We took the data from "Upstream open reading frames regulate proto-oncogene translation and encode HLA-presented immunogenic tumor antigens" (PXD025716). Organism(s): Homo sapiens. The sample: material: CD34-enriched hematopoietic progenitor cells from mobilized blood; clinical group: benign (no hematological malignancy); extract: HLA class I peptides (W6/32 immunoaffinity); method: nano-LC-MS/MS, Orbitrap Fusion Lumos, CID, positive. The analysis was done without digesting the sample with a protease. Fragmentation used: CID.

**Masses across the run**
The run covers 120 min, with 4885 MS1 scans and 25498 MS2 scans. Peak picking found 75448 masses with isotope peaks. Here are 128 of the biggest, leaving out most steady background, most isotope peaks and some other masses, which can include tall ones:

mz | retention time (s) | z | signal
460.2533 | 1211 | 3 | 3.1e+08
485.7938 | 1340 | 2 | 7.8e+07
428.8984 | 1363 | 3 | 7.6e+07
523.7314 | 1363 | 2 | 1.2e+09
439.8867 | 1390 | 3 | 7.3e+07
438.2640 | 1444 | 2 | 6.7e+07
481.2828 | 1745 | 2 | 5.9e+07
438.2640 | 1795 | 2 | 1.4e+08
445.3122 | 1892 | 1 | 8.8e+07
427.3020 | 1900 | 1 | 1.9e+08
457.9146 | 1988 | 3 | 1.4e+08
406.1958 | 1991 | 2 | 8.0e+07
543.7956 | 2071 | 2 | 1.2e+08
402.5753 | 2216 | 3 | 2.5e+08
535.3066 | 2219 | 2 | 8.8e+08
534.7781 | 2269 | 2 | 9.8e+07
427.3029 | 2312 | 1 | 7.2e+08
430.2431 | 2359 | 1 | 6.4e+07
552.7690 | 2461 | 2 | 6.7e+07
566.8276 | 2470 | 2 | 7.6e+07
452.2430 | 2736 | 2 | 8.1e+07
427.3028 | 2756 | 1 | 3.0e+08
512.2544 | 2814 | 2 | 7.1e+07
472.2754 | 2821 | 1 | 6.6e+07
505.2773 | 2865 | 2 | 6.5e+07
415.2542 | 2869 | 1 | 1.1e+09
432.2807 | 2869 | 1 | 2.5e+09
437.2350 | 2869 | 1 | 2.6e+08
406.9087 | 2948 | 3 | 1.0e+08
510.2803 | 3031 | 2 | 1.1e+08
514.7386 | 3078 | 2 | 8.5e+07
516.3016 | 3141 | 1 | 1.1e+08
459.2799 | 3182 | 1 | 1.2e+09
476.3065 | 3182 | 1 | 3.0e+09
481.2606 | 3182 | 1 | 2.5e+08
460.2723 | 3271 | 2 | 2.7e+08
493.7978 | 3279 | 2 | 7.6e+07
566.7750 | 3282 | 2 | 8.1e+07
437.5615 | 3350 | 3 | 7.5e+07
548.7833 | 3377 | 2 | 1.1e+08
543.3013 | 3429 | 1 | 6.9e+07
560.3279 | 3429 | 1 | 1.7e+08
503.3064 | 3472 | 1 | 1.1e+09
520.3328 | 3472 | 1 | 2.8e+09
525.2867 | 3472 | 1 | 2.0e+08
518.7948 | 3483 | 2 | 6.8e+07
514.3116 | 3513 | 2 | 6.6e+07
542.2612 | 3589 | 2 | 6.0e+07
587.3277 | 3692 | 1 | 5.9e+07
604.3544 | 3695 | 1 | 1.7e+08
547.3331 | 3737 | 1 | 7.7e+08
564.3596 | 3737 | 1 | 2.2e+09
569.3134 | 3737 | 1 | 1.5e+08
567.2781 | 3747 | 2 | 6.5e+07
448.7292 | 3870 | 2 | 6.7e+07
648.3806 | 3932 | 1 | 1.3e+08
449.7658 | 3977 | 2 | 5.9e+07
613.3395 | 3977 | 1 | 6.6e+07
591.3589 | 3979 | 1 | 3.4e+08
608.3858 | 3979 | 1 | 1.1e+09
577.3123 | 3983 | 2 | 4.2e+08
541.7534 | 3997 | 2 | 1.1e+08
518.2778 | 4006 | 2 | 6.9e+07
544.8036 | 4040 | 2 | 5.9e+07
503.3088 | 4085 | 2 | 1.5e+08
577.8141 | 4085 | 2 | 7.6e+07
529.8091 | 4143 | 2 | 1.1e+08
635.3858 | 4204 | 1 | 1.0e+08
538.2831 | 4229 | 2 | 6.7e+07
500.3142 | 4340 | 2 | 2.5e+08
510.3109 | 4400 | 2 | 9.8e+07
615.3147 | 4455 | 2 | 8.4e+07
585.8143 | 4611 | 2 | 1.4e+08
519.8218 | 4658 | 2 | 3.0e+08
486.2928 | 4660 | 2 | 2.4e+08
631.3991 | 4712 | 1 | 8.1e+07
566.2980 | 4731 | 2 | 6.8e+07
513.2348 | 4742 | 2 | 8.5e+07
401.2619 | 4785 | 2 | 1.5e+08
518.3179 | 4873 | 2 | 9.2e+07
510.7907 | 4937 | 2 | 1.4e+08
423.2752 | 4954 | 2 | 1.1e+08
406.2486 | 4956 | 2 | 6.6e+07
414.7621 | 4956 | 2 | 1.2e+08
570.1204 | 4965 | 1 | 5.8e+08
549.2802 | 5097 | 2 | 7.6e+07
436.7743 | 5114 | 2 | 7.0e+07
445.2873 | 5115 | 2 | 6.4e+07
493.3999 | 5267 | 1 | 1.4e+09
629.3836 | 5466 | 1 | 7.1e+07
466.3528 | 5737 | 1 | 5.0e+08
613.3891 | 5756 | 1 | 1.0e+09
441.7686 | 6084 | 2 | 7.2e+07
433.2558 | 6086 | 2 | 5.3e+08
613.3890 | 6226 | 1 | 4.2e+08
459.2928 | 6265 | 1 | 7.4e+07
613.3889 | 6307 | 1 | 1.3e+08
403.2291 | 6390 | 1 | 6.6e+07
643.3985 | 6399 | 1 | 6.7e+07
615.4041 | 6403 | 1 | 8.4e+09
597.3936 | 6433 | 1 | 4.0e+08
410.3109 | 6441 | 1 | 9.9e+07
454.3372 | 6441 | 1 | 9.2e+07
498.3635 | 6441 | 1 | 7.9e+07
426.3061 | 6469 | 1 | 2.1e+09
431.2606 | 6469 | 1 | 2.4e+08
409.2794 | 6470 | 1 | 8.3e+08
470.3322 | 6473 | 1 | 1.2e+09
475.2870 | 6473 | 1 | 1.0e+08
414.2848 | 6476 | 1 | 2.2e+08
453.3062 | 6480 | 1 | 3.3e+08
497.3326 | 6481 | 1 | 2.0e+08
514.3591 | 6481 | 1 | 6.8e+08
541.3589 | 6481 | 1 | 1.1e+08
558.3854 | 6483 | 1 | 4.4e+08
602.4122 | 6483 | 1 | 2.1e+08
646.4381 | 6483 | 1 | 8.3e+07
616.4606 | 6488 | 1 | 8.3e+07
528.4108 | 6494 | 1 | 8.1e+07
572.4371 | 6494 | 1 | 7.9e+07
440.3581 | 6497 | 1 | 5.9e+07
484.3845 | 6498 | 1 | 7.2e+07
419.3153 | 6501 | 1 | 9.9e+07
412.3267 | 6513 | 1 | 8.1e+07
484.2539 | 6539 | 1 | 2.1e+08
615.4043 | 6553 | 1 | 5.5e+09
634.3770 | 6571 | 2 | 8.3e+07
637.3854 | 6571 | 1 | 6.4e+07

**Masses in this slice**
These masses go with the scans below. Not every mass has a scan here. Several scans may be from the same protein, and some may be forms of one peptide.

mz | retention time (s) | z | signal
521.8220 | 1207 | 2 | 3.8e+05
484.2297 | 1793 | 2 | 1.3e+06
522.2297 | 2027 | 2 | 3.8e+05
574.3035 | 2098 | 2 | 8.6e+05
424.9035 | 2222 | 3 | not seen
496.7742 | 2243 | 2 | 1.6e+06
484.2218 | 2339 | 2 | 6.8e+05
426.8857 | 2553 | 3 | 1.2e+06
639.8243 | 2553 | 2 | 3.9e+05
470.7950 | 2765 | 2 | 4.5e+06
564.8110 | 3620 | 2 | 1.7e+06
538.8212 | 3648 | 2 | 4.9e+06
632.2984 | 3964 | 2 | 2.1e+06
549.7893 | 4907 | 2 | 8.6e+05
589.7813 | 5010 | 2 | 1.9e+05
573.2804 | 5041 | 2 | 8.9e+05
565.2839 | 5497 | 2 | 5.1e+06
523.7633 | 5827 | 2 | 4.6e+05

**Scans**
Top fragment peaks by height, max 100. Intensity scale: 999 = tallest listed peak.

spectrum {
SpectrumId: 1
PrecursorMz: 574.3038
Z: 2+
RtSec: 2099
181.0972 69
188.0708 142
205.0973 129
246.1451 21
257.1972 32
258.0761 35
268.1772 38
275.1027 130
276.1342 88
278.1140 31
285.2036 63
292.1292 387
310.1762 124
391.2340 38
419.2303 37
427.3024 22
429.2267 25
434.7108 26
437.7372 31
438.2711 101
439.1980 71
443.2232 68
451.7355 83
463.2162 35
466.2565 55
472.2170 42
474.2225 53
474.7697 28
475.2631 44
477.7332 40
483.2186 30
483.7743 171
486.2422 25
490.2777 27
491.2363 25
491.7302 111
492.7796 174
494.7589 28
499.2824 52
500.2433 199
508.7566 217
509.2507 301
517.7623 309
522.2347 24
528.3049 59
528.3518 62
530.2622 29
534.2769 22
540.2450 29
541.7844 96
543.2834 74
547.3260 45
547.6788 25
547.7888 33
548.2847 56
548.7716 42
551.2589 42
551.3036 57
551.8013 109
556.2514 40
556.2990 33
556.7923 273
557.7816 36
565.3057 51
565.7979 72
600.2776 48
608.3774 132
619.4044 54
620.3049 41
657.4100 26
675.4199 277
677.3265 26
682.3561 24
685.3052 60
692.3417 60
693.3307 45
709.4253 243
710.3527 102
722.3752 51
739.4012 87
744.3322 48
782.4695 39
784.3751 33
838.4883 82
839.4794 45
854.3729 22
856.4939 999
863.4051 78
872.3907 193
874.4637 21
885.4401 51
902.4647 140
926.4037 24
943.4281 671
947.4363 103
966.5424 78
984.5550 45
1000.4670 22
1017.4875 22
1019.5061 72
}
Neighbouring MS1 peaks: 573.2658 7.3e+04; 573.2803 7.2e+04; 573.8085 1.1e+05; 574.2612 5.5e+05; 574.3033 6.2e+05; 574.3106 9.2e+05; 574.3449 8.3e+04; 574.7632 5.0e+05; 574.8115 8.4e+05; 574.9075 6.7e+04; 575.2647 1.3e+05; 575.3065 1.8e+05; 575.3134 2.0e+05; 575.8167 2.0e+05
Peak assignments: 246.15 = y2+ +NL, 620.30 = y5+ +PNY, 677.33 = y6+ +G, 863.41 = y7+ +W, 1019.51 = y8+ +R, 285.20 = b2+ +KR, 528.30 = b4+ +WG, 739.40 = b6+ +PN, 902.46 = b7+ +Y, 451.74 = b7++, 508.76 = b8++ +N, 268.18 = b2-NH3+, 722.38 = b6-NH3+, 885.44 = b7-NH3+, 443.22 = b7-NH3++, 500.24 = b8-NH3++, 874.46 = a7+
Match: KRWGPNYNL - 0.99
Probably mixed in: YQFTGIKKY (2+), giving 292.13 = b2+, 310.18 = y2+, 438.27 = y3+, 439.20 = b3+, 540.25 = b4+, 608.38 = y5+, 709.43 = y6+, 710.35 = b6+, 856.49 = y7+, 966.54 = b8+, 984.56 = y8+

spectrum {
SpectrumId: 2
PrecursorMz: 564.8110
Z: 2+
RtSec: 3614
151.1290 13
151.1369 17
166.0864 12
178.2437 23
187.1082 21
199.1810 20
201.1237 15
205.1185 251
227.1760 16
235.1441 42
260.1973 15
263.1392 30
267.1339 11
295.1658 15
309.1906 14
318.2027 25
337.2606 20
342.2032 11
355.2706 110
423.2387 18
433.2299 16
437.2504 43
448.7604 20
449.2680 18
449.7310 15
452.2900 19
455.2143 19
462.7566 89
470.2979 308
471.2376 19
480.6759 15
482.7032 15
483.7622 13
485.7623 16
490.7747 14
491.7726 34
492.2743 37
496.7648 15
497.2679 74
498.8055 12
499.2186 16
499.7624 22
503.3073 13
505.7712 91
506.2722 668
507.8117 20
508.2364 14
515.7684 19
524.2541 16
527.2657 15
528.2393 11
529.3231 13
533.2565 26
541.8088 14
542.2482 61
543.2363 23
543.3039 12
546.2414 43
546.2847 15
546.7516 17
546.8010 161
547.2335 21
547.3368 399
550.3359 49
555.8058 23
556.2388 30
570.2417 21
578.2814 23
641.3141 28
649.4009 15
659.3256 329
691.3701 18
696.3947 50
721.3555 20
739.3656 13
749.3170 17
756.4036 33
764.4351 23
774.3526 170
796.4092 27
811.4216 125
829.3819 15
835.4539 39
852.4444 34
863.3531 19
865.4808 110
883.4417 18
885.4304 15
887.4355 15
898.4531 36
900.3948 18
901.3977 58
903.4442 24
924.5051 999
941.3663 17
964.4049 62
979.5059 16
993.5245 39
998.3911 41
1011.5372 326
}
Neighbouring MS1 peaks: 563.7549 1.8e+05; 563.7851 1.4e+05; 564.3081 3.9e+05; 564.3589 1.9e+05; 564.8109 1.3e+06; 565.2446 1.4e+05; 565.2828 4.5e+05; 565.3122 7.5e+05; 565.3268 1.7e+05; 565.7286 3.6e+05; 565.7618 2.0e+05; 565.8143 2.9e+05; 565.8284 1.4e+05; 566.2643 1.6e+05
Peak assignments: 205.12 = y2+ +SV, 318.20 = y3+ +I, 433.23 = y4+ +D, 659.33 = y6+ +PE, 774.35 = y7+ +D, 887.44 = y8+ +L, 355.27 = b3+ +KLL, 470.30 = b4+ +D, 696.39 = b6+ +PE, 811.42 = b7+ +D, 924.51 = b8+ +I, 462.76 = b8++, 1011.54 = b9+ +S, 506.27 = b9++, 187.11 = y2-H2O+, 641.31 = y6-H2O+, 337.26 = b3-H2O+, 452.29 = b4-H2O+, 993.52 = b9-H2O+, 497.27 = b9-H2O++, 555.81 = precursor-H2O++, 199.18 = internal LL-CO, 201.12 = internal IS, 227.18 = internal LL, 342.20 = internal LLD, 455.21 = internal LDPE, 542.25 = internal PEDIS
Match: KLLDPEDISV - 0.99

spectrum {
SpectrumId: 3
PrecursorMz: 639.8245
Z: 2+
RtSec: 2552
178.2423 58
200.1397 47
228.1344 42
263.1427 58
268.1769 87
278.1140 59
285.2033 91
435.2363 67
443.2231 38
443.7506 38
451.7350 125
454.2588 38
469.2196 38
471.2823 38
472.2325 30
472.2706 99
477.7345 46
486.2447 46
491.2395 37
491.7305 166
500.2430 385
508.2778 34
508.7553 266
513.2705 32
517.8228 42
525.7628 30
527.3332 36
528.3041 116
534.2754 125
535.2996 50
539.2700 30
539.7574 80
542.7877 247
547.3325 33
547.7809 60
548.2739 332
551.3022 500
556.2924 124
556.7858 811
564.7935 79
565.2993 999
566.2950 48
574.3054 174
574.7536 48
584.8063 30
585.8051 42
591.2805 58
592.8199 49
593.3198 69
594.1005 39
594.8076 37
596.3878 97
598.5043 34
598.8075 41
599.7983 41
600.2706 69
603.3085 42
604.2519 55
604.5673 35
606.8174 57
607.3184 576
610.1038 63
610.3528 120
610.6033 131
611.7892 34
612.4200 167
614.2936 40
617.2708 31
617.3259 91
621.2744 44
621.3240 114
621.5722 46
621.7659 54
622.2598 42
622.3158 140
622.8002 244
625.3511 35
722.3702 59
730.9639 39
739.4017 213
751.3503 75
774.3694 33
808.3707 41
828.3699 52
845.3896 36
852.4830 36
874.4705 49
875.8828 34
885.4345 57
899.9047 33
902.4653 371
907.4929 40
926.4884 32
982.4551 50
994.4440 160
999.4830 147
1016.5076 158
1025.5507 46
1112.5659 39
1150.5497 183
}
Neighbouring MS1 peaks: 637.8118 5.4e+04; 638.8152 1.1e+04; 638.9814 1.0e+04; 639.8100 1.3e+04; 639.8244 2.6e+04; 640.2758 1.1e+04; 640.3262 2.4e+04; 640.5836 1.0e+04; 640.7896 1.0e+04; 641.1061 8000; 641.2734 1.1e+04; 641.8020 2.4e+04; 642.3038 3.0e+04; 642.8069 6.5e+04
Relative to scan 1, this peptide measures about 131.04 Da heavier. The peaks in common include scan 1's b2+, b4+, b6+, b7+, b7++ and b8++. Moved by the same mass: that scan's y5+ to 751.35 (y6+ here), y6+ to 808.37 (y7+ here), y7+ to 994.44 (y8+ here), y8+ to 1150.55 (y9+ here).
Peak assignments: 263.14 = y2+ +LM, 751.35 = y6+, 808.37 = y7+ +G, 994.44 = y8+ +W, 1150.55 = y9+ +R, 285.20 = b2+ +KR, 471.28 = b3+ +W, 528.30 = b4+ +G, 625.35 = b5+ +P, 739.40 = b6+ +N, 902.47 = b7+ +Y, 451.74 = b7++, 1016.51 = b8+ +N, 508.76 = b8++, 565.30 = b9++ +L, 268.18 = b2-NH3+, 454.26 = b3-NH3+, 722.37 = b6-NH3+, 885.43 = b7-NH3+, 443.22 = b7-NH3++, 999.48 = b8-NH3+, 500.24 = b8-NH3++, 1112.57 = b9-NH3+, 556.29 = b9-H2O++, 556.79 = b9-NH3++, 874.47 = a7+, 200.14 = internal NL-CO, 228.13 = internal NL, 278.11 = internal NY
Match: KRWGPNYNLM - 0.99

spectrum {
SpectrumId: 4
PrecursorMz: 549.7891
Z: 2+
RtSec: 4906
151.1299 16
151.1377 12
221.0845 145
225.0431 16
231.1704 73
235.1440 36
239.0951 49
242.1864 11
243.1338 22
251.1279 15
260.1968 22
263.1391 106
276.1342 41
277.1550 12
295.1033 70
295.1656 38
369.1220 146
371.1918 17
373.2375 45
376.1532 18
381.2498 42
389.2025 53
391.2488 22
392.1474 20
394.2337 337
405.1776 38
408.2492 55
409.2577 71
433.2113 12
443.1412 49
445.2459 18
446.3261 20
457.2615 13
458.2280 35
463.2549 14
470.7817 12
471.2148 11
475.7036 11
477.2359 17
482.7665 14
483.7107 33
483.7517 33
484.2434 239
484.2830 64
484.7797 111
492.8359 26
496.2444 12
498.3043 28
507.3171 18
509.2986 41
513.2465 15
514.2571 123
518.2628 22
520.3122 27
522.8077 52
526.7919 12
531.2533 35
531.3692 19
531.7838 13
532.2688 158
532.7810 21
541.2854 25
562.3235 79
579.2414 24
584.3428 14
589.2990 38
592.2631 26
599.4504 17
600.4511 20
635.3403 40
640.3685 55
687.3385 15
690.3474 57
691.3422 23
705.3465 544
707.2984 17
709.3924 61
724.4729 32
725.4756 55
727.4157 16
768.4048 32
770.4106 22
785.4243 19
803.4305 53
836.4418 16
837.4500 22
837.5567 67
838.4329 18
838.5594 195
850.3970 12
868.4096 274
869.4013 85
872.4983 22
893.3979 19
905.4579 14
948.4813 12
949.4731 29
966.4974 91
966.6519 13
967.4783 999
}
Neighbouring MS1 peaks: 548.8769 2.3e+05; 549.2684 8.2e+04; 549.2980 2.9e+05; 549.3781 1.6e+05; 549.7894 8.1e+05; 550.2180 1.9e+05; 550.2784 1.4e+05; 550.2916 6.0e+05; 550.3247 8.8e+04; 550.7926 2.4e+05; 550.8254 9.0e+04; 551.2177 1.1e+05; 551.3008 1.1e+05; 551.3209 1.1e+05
Peak assignments: 231.17 = y2+ +VI, 394.23 = y3+ +Y, 507.32 = y4+ +I, 836.44 = y7+ +VDD, 263.14 = b2+ +VY, 477.24 = b4+ +VD, 592.26 = b5+ +D, 705.35 = b6+ +I, 868.41 = b7+ +Y, 967.48 = b8+ +V, 687.34 = b6-H2O+, 850.40 = b7-H2O+, 949.47 = b8-H2O+, 235.14 = a2+, 277.16 = internal IY
Match: VYVDDIYVI - 0.99
Probably mixed in: FLQEATLYL (2+), giving 295.17 = y2+, 408.25 = y3+, 509.30 = y4+, 518.26 = b4+, 589.30 = b5+, 690.35 = b6+, 803.43 = b7+, 966.50 = b8+

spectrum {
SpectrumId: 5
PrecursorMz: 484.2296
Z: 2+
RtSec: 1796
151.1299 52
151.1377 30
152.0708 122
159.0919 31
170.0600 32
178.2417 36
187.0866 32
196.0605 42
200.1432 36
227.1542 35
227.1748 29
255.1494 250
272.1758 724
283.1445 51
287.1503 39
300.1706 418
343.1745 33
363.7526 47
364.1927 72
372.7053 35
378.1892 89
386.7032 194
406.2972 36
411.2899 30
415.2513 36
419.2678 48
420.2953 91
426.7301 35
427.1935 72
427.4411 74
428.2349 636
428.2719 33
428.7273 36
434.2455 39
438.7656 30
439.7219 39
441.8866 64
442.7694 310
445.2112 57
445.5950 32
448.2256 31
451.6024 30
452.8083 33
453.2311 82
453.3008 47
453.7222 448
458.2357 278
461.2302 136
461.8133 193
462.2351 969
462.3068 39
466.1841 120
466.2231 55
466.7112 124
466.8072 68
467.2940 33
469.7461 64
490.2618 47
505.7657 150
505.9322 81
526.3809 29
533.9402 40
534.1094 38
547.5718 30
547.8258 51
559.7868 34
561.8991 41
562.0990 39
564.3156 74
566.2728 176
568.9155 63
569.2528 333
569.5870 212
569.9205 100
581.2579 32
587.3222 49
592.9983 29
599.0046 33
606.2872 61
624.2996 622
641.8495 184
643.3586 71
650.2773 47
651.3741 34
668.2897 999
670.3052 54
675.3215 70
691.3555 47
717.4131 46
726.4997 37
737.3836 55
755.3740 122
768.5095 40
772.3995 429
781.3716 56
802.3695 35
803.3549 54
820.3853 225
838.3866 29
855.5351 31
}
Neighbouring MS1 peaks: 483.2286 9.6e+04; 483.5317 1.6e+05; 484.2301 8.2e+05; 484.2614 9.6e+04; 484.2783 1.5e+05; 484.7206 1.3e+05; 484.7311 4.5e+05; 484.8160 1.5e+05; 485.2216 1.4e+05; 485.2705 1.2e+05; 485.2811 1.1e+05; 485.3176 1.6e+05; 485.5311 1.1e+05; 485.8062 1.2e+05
Peak assignments: 466.22 = y5+, 581.26 = y6+ +D, 668.29 = y7+ +S, 781.37 = y8+ +L, 300.17 = b2+ +WL, 802.37 = b8+, 448.23 = y5-H2O+, 650.28 = y7-H2O+, 272.18 = a2+, 159.09 = immonium W
Match: WLSDGSGVF - 0.99

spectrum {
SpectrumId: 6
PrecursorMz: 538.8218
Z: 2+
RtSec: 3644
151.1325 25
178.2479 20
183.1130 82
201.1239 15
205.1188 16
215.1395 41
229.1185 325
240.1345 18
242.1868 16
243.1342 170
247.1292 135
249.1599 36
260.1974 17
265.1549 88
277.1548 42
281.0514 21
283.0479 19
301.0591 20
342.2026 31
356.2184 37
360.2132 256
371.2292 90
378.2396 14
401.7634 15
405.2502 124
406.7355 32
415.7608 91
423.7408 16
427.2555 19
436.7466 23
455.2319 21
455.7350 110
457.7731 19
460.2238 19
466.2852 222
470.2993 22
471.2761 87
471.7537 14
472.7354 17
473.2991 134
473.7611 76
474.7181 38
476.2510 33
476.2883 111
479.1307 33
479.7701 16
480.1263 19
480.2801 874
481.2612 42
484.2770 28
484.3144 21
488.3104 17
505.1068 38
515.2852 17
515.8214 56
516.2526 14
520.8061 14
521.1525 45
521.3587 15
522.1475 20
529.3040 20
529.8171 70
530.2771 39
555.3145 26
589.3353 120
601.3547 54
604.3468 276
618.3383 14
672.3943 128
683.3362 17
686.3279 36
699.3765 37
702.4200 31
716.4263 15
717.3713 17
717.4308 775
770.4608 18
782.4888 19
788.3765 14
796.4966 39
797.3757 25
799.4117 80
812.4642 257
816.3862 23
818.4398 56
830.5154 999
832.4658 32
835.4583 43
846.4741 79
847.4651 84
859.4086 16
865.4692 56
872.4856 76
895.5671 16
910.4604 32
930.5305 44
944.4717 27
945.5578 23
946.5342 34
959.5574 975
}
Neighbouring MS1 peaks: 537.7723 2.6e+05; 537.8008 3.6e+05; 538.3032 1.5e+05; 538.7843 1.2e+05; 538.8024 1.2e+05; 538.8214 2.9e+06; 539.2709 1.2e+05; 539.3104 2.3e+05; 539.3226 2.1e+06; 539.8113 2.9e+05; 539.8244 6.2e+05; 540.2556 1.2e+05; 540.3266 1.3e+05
Peak assignments: 247.13 = y2+ +EV, 360.21 = y3+ +L, 473.30 = y4+ +I, 601.35 = y6+ +GA, 672.39 = y7+ +A, 835.46 = y8+ +Y, 242.19 = b2+ +KL, 405.25 = b3+ +Y, 476.29 = b4+ +A, 604.35 = b6+ +GA, 717.43 = b7+ +I, 830.52 = b8+ +L, 415.76 = b8++, 959.56 = b9+ +E, 480.28 = b9++, 229.12 = y2-H2O+, 342.20 = y3-H2O+, 930.53 = y9-H2O+, 471.28 = b9-H2O++, 529.82 = precursor-H2O++, 215.14 = internal LE-CO, 243.13 = internal LE, 249.16 = internal LY-CO, 277.15 = internal LY, 356.22 = internal ILE, 427.26 = internal AILE
Match: KLYAGAILEV - 0.99

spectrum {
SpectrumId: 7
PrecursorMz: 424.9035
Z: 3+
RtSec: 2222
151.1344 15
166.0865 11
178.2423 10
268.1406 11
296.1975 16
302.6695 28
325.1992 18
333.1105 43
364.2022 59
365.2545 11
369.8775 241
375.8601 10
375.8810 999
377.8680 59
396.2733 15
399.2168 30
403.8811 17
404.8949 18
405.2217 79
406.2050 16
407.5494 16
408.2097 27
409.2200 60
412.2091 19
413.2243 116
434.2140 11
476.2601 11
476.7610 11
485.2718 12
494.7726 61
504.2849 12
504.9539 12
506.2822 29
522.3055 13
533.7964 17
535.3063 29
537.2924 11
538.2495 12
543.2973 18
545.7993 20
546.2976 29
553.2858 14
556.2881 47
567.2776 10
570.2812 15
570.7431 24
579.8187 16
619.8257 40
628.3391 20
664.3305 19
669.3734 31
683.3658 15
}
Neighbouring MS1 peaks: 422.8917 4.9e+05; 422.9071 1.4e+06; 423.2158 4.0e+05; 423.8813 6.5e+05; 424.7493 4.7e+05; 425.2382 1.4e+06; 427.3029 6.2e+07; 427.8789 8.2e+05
Peak assignments: 166.09 = y1+ +F, 409.22 = y3+ +SR, 556.29 = y4+ +F, 669.37 = y5+ +L, 494.77 = y7++ +YR, 302.67 = b4++, 476.26 = b7++ +LFS, 268.14 = b2-NH3+, 545.80 = b8-NH3++, 476.76 = b7++ 13C
Match: QRYRLFSRF - 0.90

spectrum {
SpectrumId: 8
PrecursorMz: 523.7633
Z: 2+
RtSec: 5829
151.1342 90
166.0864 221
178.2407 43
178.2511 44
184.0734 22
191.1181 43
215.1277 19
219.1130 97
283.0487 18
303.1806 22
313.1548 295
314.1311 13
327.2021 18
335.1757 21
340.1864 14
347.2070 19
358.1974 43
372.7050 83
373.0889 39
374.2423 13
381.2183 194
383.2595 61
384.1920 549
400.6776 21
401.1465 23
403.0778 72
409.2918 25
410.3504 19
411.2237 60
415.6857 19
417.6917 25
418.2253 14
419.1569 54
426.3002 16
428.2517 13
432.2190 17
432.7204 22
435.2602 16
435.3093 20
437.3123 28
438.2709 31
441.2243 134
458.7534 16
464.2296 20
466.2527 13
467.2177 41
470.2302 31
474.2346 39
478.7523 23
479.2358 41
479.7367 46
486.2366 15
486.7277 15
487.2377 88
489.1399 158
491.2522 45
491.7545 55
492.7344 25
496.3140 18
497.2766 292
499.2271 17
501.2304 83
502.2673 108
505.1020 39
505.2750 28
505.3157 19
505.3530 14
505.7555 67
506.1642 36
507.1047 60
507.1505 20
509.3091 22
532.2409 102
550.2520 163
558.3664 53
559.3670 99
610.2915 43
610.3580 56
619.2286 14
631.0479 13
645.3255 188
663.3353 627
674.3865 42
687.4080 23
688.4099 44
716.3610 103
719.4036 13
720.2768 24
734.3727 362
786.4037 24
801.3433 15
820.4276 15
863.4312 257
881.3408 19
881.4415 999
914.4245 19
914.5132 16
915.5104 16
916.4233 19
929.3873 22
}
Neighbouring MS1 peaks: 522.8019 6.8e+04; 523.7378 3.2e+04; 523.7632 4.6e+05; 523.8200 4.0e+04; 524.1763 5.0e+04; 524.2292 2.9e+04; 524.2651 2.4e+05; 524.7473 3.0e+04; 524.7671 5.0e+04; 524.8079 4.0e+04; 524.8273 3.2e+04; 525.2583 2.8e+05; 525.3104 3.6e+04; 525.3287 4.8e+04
Peak assignments: 166.09 = y1+ +F, 313.15 = y2+ +F, 384.19 = y3+ +A, 497.28 = y4+ +I, 610.36 = y5+ +I, 550.25 = b5+, 663.34 = b6+ +I, 734.37 = b7+ +A, 881.44 = b8+ +F, 419.16 = b4-H2O+, 532.24 = b5-H2O+, 645.33 = b6-H2O+, 716.36 = b7-H2O+, 863.43 = b8-H2O+, 191.12 = internal AF-CO, 219.11 = internal AF
Match: EYGSIIAFF - 0.99

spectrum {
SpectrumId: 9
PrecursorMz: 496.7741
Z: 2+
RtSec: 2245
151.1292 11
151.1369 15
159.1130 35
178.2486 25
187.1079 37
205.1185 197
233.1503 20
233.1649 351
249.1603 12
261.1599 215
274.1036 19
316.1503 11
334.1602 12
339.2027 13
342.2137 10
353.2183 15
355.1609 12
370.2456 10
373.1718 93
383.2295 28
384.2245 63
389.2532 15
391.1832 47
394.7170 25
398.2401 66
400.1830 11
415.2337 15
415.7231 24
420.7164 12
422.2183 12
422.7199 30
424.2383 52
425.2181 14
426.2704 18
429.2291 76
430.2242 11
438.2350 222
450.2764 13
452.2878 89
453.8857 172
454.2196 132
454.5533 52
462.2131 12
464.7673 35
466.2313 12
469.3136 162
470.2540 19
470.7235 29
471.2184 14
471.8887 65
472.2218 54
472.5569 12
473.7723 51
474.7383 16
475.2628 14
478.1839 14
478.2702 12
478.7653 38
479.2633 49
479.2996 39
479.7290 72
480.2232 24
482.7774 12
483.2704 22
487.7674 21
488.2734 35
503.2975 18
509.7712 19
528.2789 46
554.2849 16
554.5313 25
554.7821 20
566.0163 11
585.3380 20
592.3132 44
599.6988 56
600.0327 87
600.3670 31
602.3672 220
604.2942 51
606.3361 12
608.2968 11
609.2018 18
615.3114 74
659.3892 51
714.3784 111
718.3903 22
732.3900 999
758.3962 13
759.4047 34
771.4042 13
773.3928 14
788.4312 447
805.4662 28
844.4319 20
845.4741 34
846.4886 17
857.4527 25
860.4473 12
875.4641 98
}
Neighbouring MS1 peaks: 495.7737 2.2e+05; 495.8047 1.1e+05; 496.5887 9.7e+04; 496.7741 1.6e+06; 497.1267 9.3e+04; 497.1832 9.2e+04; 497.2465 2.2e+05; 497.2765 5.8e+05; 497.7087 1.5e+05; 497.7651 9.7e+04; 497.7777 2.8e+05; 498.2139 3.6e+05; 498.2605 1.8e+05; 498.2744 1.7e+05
Peak assignments: 205.12 = y2+ +SV, 334.16 = y3+ +E, 391.18 = y4+ +G, 604.29 = y6+ +NV, 732.39 = y7+ +K, 845.47 = y8+ +L, 261.16 = b2+ +FL, 389.25 = b3+ +K, 503.30 = b4+ +N, 602.37 = b5+ +V, 659.39 = b6+ +G, 788.43 = b7+ +E, 394.72 = b7++, 875.46 = b8+ +S, 438.24 = b8++, 187.11 = y2-H2O+, 316.15 = y3-H2O+, 373.17 = y4-H2O+, 714.38 = y7-H2O+, 585.34 = b5-NH3+, 771.40 = b7-NH3+, 857.45 = b8-H2O+, 429.23 = b8-H2O++, 233.16 = a2+, 487.77 = precursor-H2O++, 274.10 = internal GES, 342.21 = internal KNV, 400.18 = internal NVGE
Match: FLKNVGESV - 0.99

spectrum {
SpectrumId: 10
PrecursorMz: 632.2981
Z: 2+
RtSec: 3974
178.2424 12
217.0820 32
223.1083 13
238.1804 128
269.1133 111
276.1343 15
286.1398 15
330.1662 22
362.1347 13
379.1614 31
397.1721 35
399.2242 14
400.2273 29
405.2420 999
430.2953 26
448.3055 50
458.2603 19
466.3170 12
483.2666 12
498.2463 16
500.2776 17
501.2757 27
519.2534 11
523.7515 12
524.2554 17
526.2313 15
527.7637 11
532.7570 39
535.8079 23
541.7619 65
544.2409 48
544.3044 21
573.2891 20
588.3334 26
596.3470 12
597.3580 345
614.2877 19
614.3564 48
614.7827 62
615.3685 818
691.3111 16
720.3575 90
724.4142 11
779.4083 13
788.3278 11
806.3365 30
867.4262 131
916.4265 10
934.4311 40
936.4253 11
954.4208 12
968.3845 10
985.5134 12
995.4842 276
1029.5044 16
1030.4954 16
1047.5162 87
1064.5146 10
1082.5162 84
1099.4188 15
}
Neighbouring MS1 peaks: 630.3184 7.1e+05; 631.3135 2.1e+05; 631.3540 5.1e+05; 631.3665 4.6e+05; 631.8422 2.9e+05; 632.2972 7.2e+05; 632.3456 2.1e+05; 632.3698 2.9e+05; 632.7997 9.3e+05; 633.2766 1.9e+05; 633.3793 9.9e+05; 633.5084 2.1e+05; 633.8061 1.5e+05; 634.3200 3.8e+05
Peak assignments: 269.11 = y2+ +SY, 397.17 = y3+ +Q, 544.24 = y4+ +F, 691.31 = y5+ +F, 806.34 = y6+ +D, 934.43 = y7+ +K, 1047.52 = y8+ +L, 217.08 = b2+ +SE, 330.17 = b3+ +L, 458.26 = b4+ +K, 573.29 = b5+ +D, 720.36 = b6+ +F, 867.43 = b7+ +F, 995.48 = b8+ +Q, 498.25 = b8++, 1082.52 = b9+ +S, 541.76 = b9++, 379.16 = y3-H2O+, 526.23 = y4-H2O+, 788.33 = y6-H2O+, 916.43 = y7-H2O+, 1029.50 = y8-H2O+, 1030.50 = y8-NH3+, 1064.51 = b9-H2O+, 532.76 = b9-H2O++
Match: SELKDFFQSY - 0.99

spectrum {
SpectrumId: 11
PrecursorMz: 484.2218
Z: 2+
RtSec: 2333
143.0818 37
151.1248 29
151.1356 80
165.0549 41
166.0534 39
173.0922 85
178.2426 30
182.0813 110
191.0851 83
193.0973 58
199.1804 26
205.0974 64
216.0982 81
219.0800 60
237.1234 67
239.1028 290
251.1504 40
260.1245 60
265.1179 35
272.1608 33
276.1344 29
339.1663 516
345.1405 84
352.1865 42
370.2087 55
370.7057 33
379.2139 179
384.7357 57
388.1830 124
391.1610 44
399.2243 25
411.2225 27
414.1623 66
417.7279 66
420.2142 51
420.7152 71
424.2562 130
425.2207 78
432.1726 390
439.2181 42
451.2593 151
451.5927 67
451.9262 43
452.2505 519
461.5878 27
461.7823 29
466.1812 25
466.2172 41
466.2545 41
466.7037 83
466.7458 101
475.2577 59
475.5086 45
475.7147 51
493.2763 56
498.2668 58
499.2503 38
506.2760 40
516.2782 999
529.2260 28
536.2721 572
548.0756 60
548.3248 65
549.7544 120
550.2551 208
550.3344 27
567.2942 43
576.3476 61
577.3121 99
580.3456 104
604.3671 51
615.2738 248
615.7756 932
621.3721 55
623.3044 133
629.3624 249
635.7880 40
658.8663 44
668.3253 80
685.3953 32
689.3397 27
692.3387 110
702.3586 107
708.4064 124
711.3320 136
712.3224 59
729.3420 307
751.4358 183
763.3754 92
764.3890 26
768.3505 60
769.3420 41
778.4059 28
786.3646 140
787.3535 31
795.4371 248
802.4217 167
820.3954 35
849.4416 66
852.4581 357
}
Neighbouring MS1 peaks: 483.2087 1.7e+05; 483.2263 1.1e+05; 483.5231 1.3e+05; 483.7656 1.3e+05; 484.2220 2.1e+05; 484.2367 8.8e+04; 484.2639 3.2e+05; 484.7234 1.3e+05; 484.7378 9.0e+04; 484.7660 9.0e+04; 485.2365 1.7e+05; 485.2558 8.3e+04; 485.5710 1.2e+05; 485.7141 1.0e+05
Peak assignments: 182.08 = y1+ +Y, 239.10 = y2+ +G, 352.19 = y3+ +I, 439.22 = y4+ +S, 536.27 = y5+ +P, 623.30 = y6+ +S, 345.14 = b3+ +SEQ, 432.17 = b4+ +S, 529.23 = b5+ +P, 729.34 = b7+ +SI, 786.36 = b8+ +G, 414.16 = b4-H2O+, 711.33 = b7-H2O+, 712.32 = b7-NH3+, 768.35 = b8-H2O+, 769.34 = b8-NH3+
Match: SEQSPSIGY - 0.99

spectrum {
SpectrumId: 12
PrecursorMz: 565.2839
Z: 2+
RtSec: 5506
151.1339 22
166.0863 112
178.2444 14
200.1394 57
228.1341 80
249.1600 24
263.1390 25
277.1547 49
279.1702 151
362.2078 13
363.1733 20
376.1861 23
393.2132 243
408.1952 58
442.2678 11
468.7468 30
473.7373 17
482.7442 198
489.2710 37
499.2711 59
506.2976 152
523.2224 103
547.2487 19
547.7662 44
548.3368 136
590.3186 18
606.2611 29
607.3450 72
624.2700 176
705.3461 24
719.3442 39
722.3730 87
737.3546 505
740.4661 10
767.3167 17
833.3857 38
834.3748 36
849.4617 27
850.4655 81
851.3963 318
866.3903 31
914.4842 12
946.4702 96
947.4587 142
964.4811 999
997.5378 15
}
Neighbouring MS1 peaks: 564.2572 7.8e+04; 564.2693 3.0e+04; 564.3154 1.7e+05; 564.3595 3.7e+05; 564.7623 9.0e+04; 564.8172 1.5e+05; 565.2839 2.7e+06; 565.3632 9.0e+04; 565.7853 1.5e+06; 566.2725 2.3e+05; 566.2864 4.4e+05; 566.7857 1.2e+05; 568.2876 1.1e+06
Peak assignments: 166.09 = y1+ +F, 279.17 = y2+ +I, 393.21 = y3+ +N, 506.30 = y4+ +L, 607.35 = y5+ +T, 722.37 = y6+ +D, 277.15 = b2+ +IY, 408.20 = b3+ +M, 523.22 = b4+ +D, 624.27 = b5+ +T, 737.35 = b6+ +L, 851.40 = b7+ +N, 964.48 = b8+ +I, 376.19 = y3-NH3+, 489.27 = y4-NH3+, 590.32 = y5-NH3+, 705.35 = y6-NH3+, 606.26 = b5-H2O+, 719.34 = b6-H2O+, 833.39 = b7-H2O+, 834.37 = b7-NH3+, 946.47 = b8-H2O+, 947.46 = b8-NH3+, 249.16 = a2+, 200.14 = internal LN-CO, 228.13 = internal LN, 442.27 = internal TLNI
Match: IYMDTLNIF - 0.99

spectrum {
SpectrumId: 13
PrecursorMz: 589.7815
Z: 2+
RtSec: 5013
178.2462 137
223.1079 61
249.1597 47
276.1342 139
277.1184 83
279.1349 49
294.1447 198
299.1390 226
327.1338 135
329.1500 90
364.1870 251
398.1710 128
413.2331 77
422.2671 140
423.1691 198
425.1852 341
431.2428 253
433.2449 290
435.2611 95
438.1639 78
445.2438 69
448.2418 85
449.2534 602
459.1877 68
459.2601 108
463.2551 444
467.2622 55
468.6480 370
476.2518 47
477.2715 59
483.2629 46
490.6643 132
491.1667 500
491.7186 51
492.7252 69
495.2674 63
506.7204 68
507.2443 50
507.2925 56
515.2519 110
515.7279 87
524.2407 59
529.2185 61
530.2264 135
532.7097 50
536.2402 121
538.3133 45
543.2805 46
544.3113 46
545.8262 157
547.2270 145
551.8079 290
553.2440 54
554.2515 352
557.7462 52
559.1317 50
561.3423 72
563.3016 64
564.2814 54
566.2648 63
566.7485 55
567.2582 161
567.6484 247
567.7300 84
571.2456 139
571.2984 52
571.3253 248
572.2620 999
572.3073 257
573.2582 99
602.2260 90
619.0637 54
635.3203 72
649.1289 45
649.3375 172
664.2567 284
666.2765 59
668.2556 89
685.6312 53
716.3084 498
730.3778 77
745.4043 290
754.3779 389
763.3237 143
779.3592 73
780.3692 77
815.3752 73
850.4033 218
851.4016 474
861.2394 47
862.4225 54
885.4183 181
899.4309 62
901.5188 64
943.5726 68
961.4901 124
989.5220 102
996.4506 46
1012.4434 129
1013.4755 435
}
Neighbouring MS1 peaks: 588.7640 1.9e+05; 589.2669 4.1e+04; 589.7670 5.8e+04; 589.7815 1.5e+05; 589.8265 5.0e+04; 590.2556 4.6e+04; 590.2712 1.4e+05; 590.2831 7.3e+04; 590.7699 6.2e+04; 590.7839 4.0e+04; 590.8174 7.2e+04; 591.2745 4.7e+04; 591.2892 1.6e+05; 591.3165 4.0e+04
Peak assignments: 294.14 = y2+ +QF, 425.19 = y3+ +M, 716.31 = y5+ +QY, 815.38 = y6+ +V, 364.19 = b3+ +SYL, 463.26 = b4+ +V, 754.38 = b6+ +QY, 885.42 = b7+ +M, 1013.48 = b8+ +Q, 276.13 = y2-H2O+, 277.12 = y2-NH3+, 445.24 = b4-H2O+, 996.45 = b8-NH3+, 223.11 = a2+, 435.26 = a4+, 423.17 = internal QYM
Match: SYLVQYMQF - 0.98

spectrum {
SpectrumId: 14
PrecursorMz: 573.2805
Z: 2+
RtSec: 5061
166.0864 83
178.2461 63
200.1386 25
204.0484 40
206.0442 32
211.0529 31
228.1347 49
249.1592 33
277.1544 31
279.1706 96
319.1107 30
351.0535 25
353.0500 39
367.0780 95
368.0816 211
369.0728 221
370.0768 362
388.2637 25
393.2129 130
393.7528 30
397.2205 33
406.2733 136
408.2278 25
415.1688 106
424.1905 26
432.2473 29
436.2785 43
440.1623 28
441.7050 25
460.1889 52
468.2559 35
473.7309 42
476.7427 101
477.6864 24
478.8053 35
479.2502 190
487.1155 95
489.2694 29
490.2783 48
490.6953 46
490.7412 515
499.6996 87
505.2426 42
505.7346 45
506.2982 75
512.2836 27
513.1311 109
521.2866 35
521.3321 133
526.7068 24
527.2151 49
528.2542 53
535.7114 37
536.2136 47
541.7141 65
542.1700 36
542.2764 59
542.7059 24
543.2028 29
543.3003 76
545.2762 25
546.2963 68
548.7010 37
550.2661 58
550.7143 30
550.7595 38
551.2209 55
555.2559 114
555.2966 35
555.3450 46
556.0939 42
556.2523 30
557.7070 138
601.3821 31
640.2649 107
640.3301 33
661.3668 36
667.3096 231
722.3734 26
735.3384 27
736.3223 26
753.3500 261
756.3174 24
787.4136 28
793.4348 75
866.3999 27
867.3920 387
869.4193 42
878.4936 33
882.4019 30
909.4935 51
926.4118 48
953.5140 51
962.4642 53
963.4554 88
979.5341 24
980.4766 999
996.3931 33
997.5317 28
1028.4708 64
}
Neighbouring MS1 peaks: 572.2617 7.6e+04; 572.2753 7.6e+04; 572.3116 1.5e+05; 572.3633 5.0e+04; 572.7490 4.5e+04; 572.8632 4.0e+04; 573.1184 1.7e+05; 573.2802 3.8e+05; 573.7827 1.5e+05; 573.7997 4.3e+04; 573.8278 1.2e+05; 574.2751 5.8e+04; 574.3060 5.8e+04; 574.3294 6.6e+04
Relative to scan 12, the neutral mass is about 15.99 Da heavier. Recurring here: scan 12's b2+, y1+, y2+, y3+, y4+ and y6+. Shifted by that mass: that scan's b3+ to 424.19, b5+ to 640.26, b6+ to 753.35, b7+ to 867.39, b8+ to 980.48.
Peak assignments: 166.09 = y1+ +F, 279.17 = y2+ +I, 393.21 = y3+ +N, 506.30 = y4+ +L, 722.37 = y6+ +DT, 277.15 = b2+ +IY, 424.19 = b3+ +M[Oxidation], 640.26 = b5+ +DT, 753.35 = b6+ +L, 867.39 = b7+ +N, 980.48 = b8+ +I, 489.27 = y4-NH3+, 735.34 = b6-H2O+, 962.46 = b8-H2O+, 963.46 = b8-NH3+, 249.16 = a2+
Match: IYM[Oxidation]DTLNIF - 0.99

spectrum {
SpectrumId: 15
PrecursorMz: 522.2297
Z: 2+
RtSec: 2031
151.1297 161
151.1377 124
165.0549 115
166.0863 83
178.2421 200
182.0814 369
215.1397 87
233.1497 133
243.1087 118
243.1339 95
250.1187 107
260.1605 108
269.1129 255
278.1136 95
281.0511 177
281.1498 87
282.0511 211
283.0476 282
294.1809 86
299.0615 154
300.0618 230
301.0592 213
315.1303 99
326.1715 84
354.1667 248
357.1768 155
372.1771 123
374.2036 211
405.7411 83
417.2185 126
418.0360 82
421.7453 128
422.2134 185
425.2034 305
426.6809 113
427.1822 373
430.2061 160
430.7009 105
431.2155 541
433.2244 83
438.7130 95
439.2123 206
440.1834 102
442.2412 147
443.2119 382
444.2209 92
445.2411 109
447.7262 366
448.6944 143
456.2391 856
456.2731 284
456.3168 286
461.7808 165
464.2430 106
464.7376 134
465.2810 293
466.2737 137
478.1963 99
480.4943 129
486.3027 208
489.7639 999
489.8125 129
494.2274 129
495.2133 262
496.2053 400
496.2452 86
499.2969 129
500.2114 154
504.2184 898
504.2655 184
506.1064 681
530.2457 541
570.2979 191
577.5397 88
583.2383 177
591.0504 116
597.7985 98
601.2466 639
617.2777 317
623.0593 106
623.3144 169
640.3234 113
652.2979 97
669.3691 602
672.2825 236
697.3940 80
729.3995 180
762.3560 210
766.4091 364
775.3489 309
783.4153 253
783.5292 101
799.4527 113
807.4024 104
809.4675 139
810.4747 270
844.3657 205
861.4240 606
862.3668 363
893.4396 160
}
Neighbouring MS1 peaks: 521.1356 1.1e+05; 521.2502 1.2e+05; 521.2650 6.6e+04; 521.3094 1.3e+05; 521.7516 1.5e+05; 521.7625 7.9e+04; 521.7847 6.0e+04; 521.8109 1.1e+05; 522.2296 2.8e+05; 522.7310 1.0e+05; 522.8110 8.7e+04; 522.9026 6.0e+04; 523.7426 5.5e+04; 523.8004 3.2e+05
Peak assignments: 182.08 = y1+ +Y, 269.11 = y2+ +S, 427.18 = y4+ +GT, 601.25 = y6+ +SS, 672.28 = y7+ +A, 372.18 = b3+ +EEI, 443.21 = b4+ +A, 530.25 = b5+ +S, 617.28 = b6+ +S, 775.35 = b8+ +GT, 496.21 = y5-H2O+, 583.24 = y6-H2O+, 354.17 = b3-H2O+, 425.20 = b4-H2O+, 844.37 = b9-H2O+
Match: EEIASSGTSY - 0.99
Probably mixed in: GRIDQVNQL (2+), giving 260.16 = y2+, 374.20 = y3+, 442.24 = b4+, 570.30 = b5+, 669.37 = b6+, 783.42 = b7+

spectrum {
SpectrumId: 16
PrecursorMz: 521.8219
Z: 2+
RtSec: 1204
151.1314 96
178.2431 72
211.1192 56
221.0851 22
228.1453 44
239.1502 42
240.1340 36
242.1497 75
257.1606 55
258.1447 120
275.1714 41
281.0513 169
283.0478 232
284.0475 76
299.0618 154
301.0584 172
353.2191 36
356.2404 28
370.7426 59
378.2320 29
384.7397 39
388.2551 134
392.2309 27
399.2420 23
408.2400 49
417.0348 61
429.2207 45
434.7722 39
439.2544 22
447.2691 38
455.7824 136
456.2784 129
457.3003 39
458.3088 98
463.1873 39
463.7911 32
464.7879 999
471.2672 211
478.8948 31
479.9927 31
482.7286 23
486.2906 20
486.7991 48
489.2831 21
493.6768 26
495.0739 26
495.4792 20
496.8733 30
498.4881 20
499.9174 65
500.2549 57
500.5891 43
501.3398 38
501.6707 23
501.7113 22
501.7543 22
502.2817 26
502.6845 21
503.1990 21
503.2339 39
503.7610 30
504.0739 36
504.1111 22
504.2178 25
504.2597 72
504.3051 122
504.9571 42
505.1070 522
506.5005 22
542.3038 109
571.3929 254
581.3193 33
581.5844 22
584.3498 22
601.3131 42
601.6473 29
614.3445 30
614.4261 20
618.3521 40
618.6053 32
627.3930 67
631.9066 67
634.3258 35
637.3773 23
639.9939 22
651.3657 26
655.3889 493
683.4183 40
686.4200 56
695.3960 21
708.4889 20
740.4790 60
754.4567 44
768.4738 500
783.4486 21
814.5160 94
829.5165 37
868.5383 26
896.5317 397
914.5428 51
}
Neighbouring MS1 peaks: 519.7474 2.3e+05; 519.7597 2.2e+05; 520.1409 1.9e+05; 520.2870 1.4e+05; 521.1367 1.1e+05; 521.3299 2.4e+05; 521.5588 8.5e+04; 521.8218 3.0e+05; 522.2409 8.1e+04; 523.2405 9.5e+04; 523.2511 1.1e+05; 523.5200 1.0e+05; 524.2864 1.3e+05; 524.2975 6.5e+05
Peak assignments: 275.17 = y2+ +QK, 388.26 = y3+ +L, 501.34 = y4+ +I, 614.43 = y5+ +L, 829.52 = y7+ +SQ, 429.22 = b4+, 542.30 = b5+ +L, 655.39 = b6+ +I, 768.47 = b7+ +L, 384.74 = b7++, 896.53 = b8+ +Q, 257.16 = y2-H2O+, 258.14 = y2-NH3+, 637.38 = b6-H2O+, 627.39 = a6+, 740.48 = a7+, 868.54 = a8+
Match: GRSQLILQK - 0.98
Probably mixed in: ARKDIVARL (2+), giving 228.15 = b2+, 356.24 = b3+, 458.31 = y4+, 471.27 = b4+, 571.39 = y5+, 584.35 = b5+, 683.42 = b6+, 686.42 = y6+, 754.46 = b7+, 814.52 = y7+

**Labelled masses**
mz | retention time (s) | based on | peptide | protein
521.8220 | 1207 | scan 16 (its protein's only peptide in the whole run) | GRSQLILQK | TTC21B (rests on one peptide)
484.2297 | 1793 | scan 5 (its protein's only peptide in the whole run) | WLSDGSGVF | TRAP1 (rests on one peptide)
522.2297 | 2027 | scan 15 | EEIASSGTSY | UPF1
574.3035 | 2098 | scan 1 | KRWGPNYNL | KNL1
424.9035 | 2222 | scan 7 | QRYRLFSRF | TGS1
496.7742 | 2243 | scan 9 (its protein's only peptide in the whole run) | FLKNVGESV | SQSTM1 (rests on one peptide)
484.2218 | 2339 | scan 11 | SEQSPSIGY | DICER1
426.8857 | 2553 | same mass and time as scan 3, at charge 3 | KRWGPNYNLM | KNL1
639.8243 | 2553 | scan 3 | KRWGPNYNLM | KNL1
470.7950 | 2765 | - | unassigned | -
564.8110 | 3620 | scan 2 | KLLDPEDISV | SPTBN1
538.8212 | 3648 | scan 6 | KLYAGAILEV | SELENOF
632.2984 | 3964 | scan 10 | SELKDFFQSY | G3BP1
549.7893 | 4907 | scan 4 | VYVDDIYVI | KNL1
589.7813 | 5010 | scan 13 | SYLVQYMQF | UPF1
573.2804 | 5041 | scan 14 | IYM[Oxidation]DTLNIF | GHITM
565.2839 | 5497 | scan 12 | IYMDTLNIF | GHITM
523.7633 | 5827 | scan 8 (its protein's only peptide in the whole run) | EYGSIIAFF | NUP214 (rests on one peptide)

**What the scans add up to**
- Scans 1, 3 and 4: 3 peptides of Outer kinetochore KNL1 complex subunit KNL1 (KNL1, Q8NG31). These scans cover residues 1458-1466 and 2247-2256 of its 2342 residues.
- Scans 13 and 15: 2 peptides of Regulator of nonsense transcripts 1 (UPF1, Q92900). These scans cover residues 766-775 and 812-820 of its 1129 residues.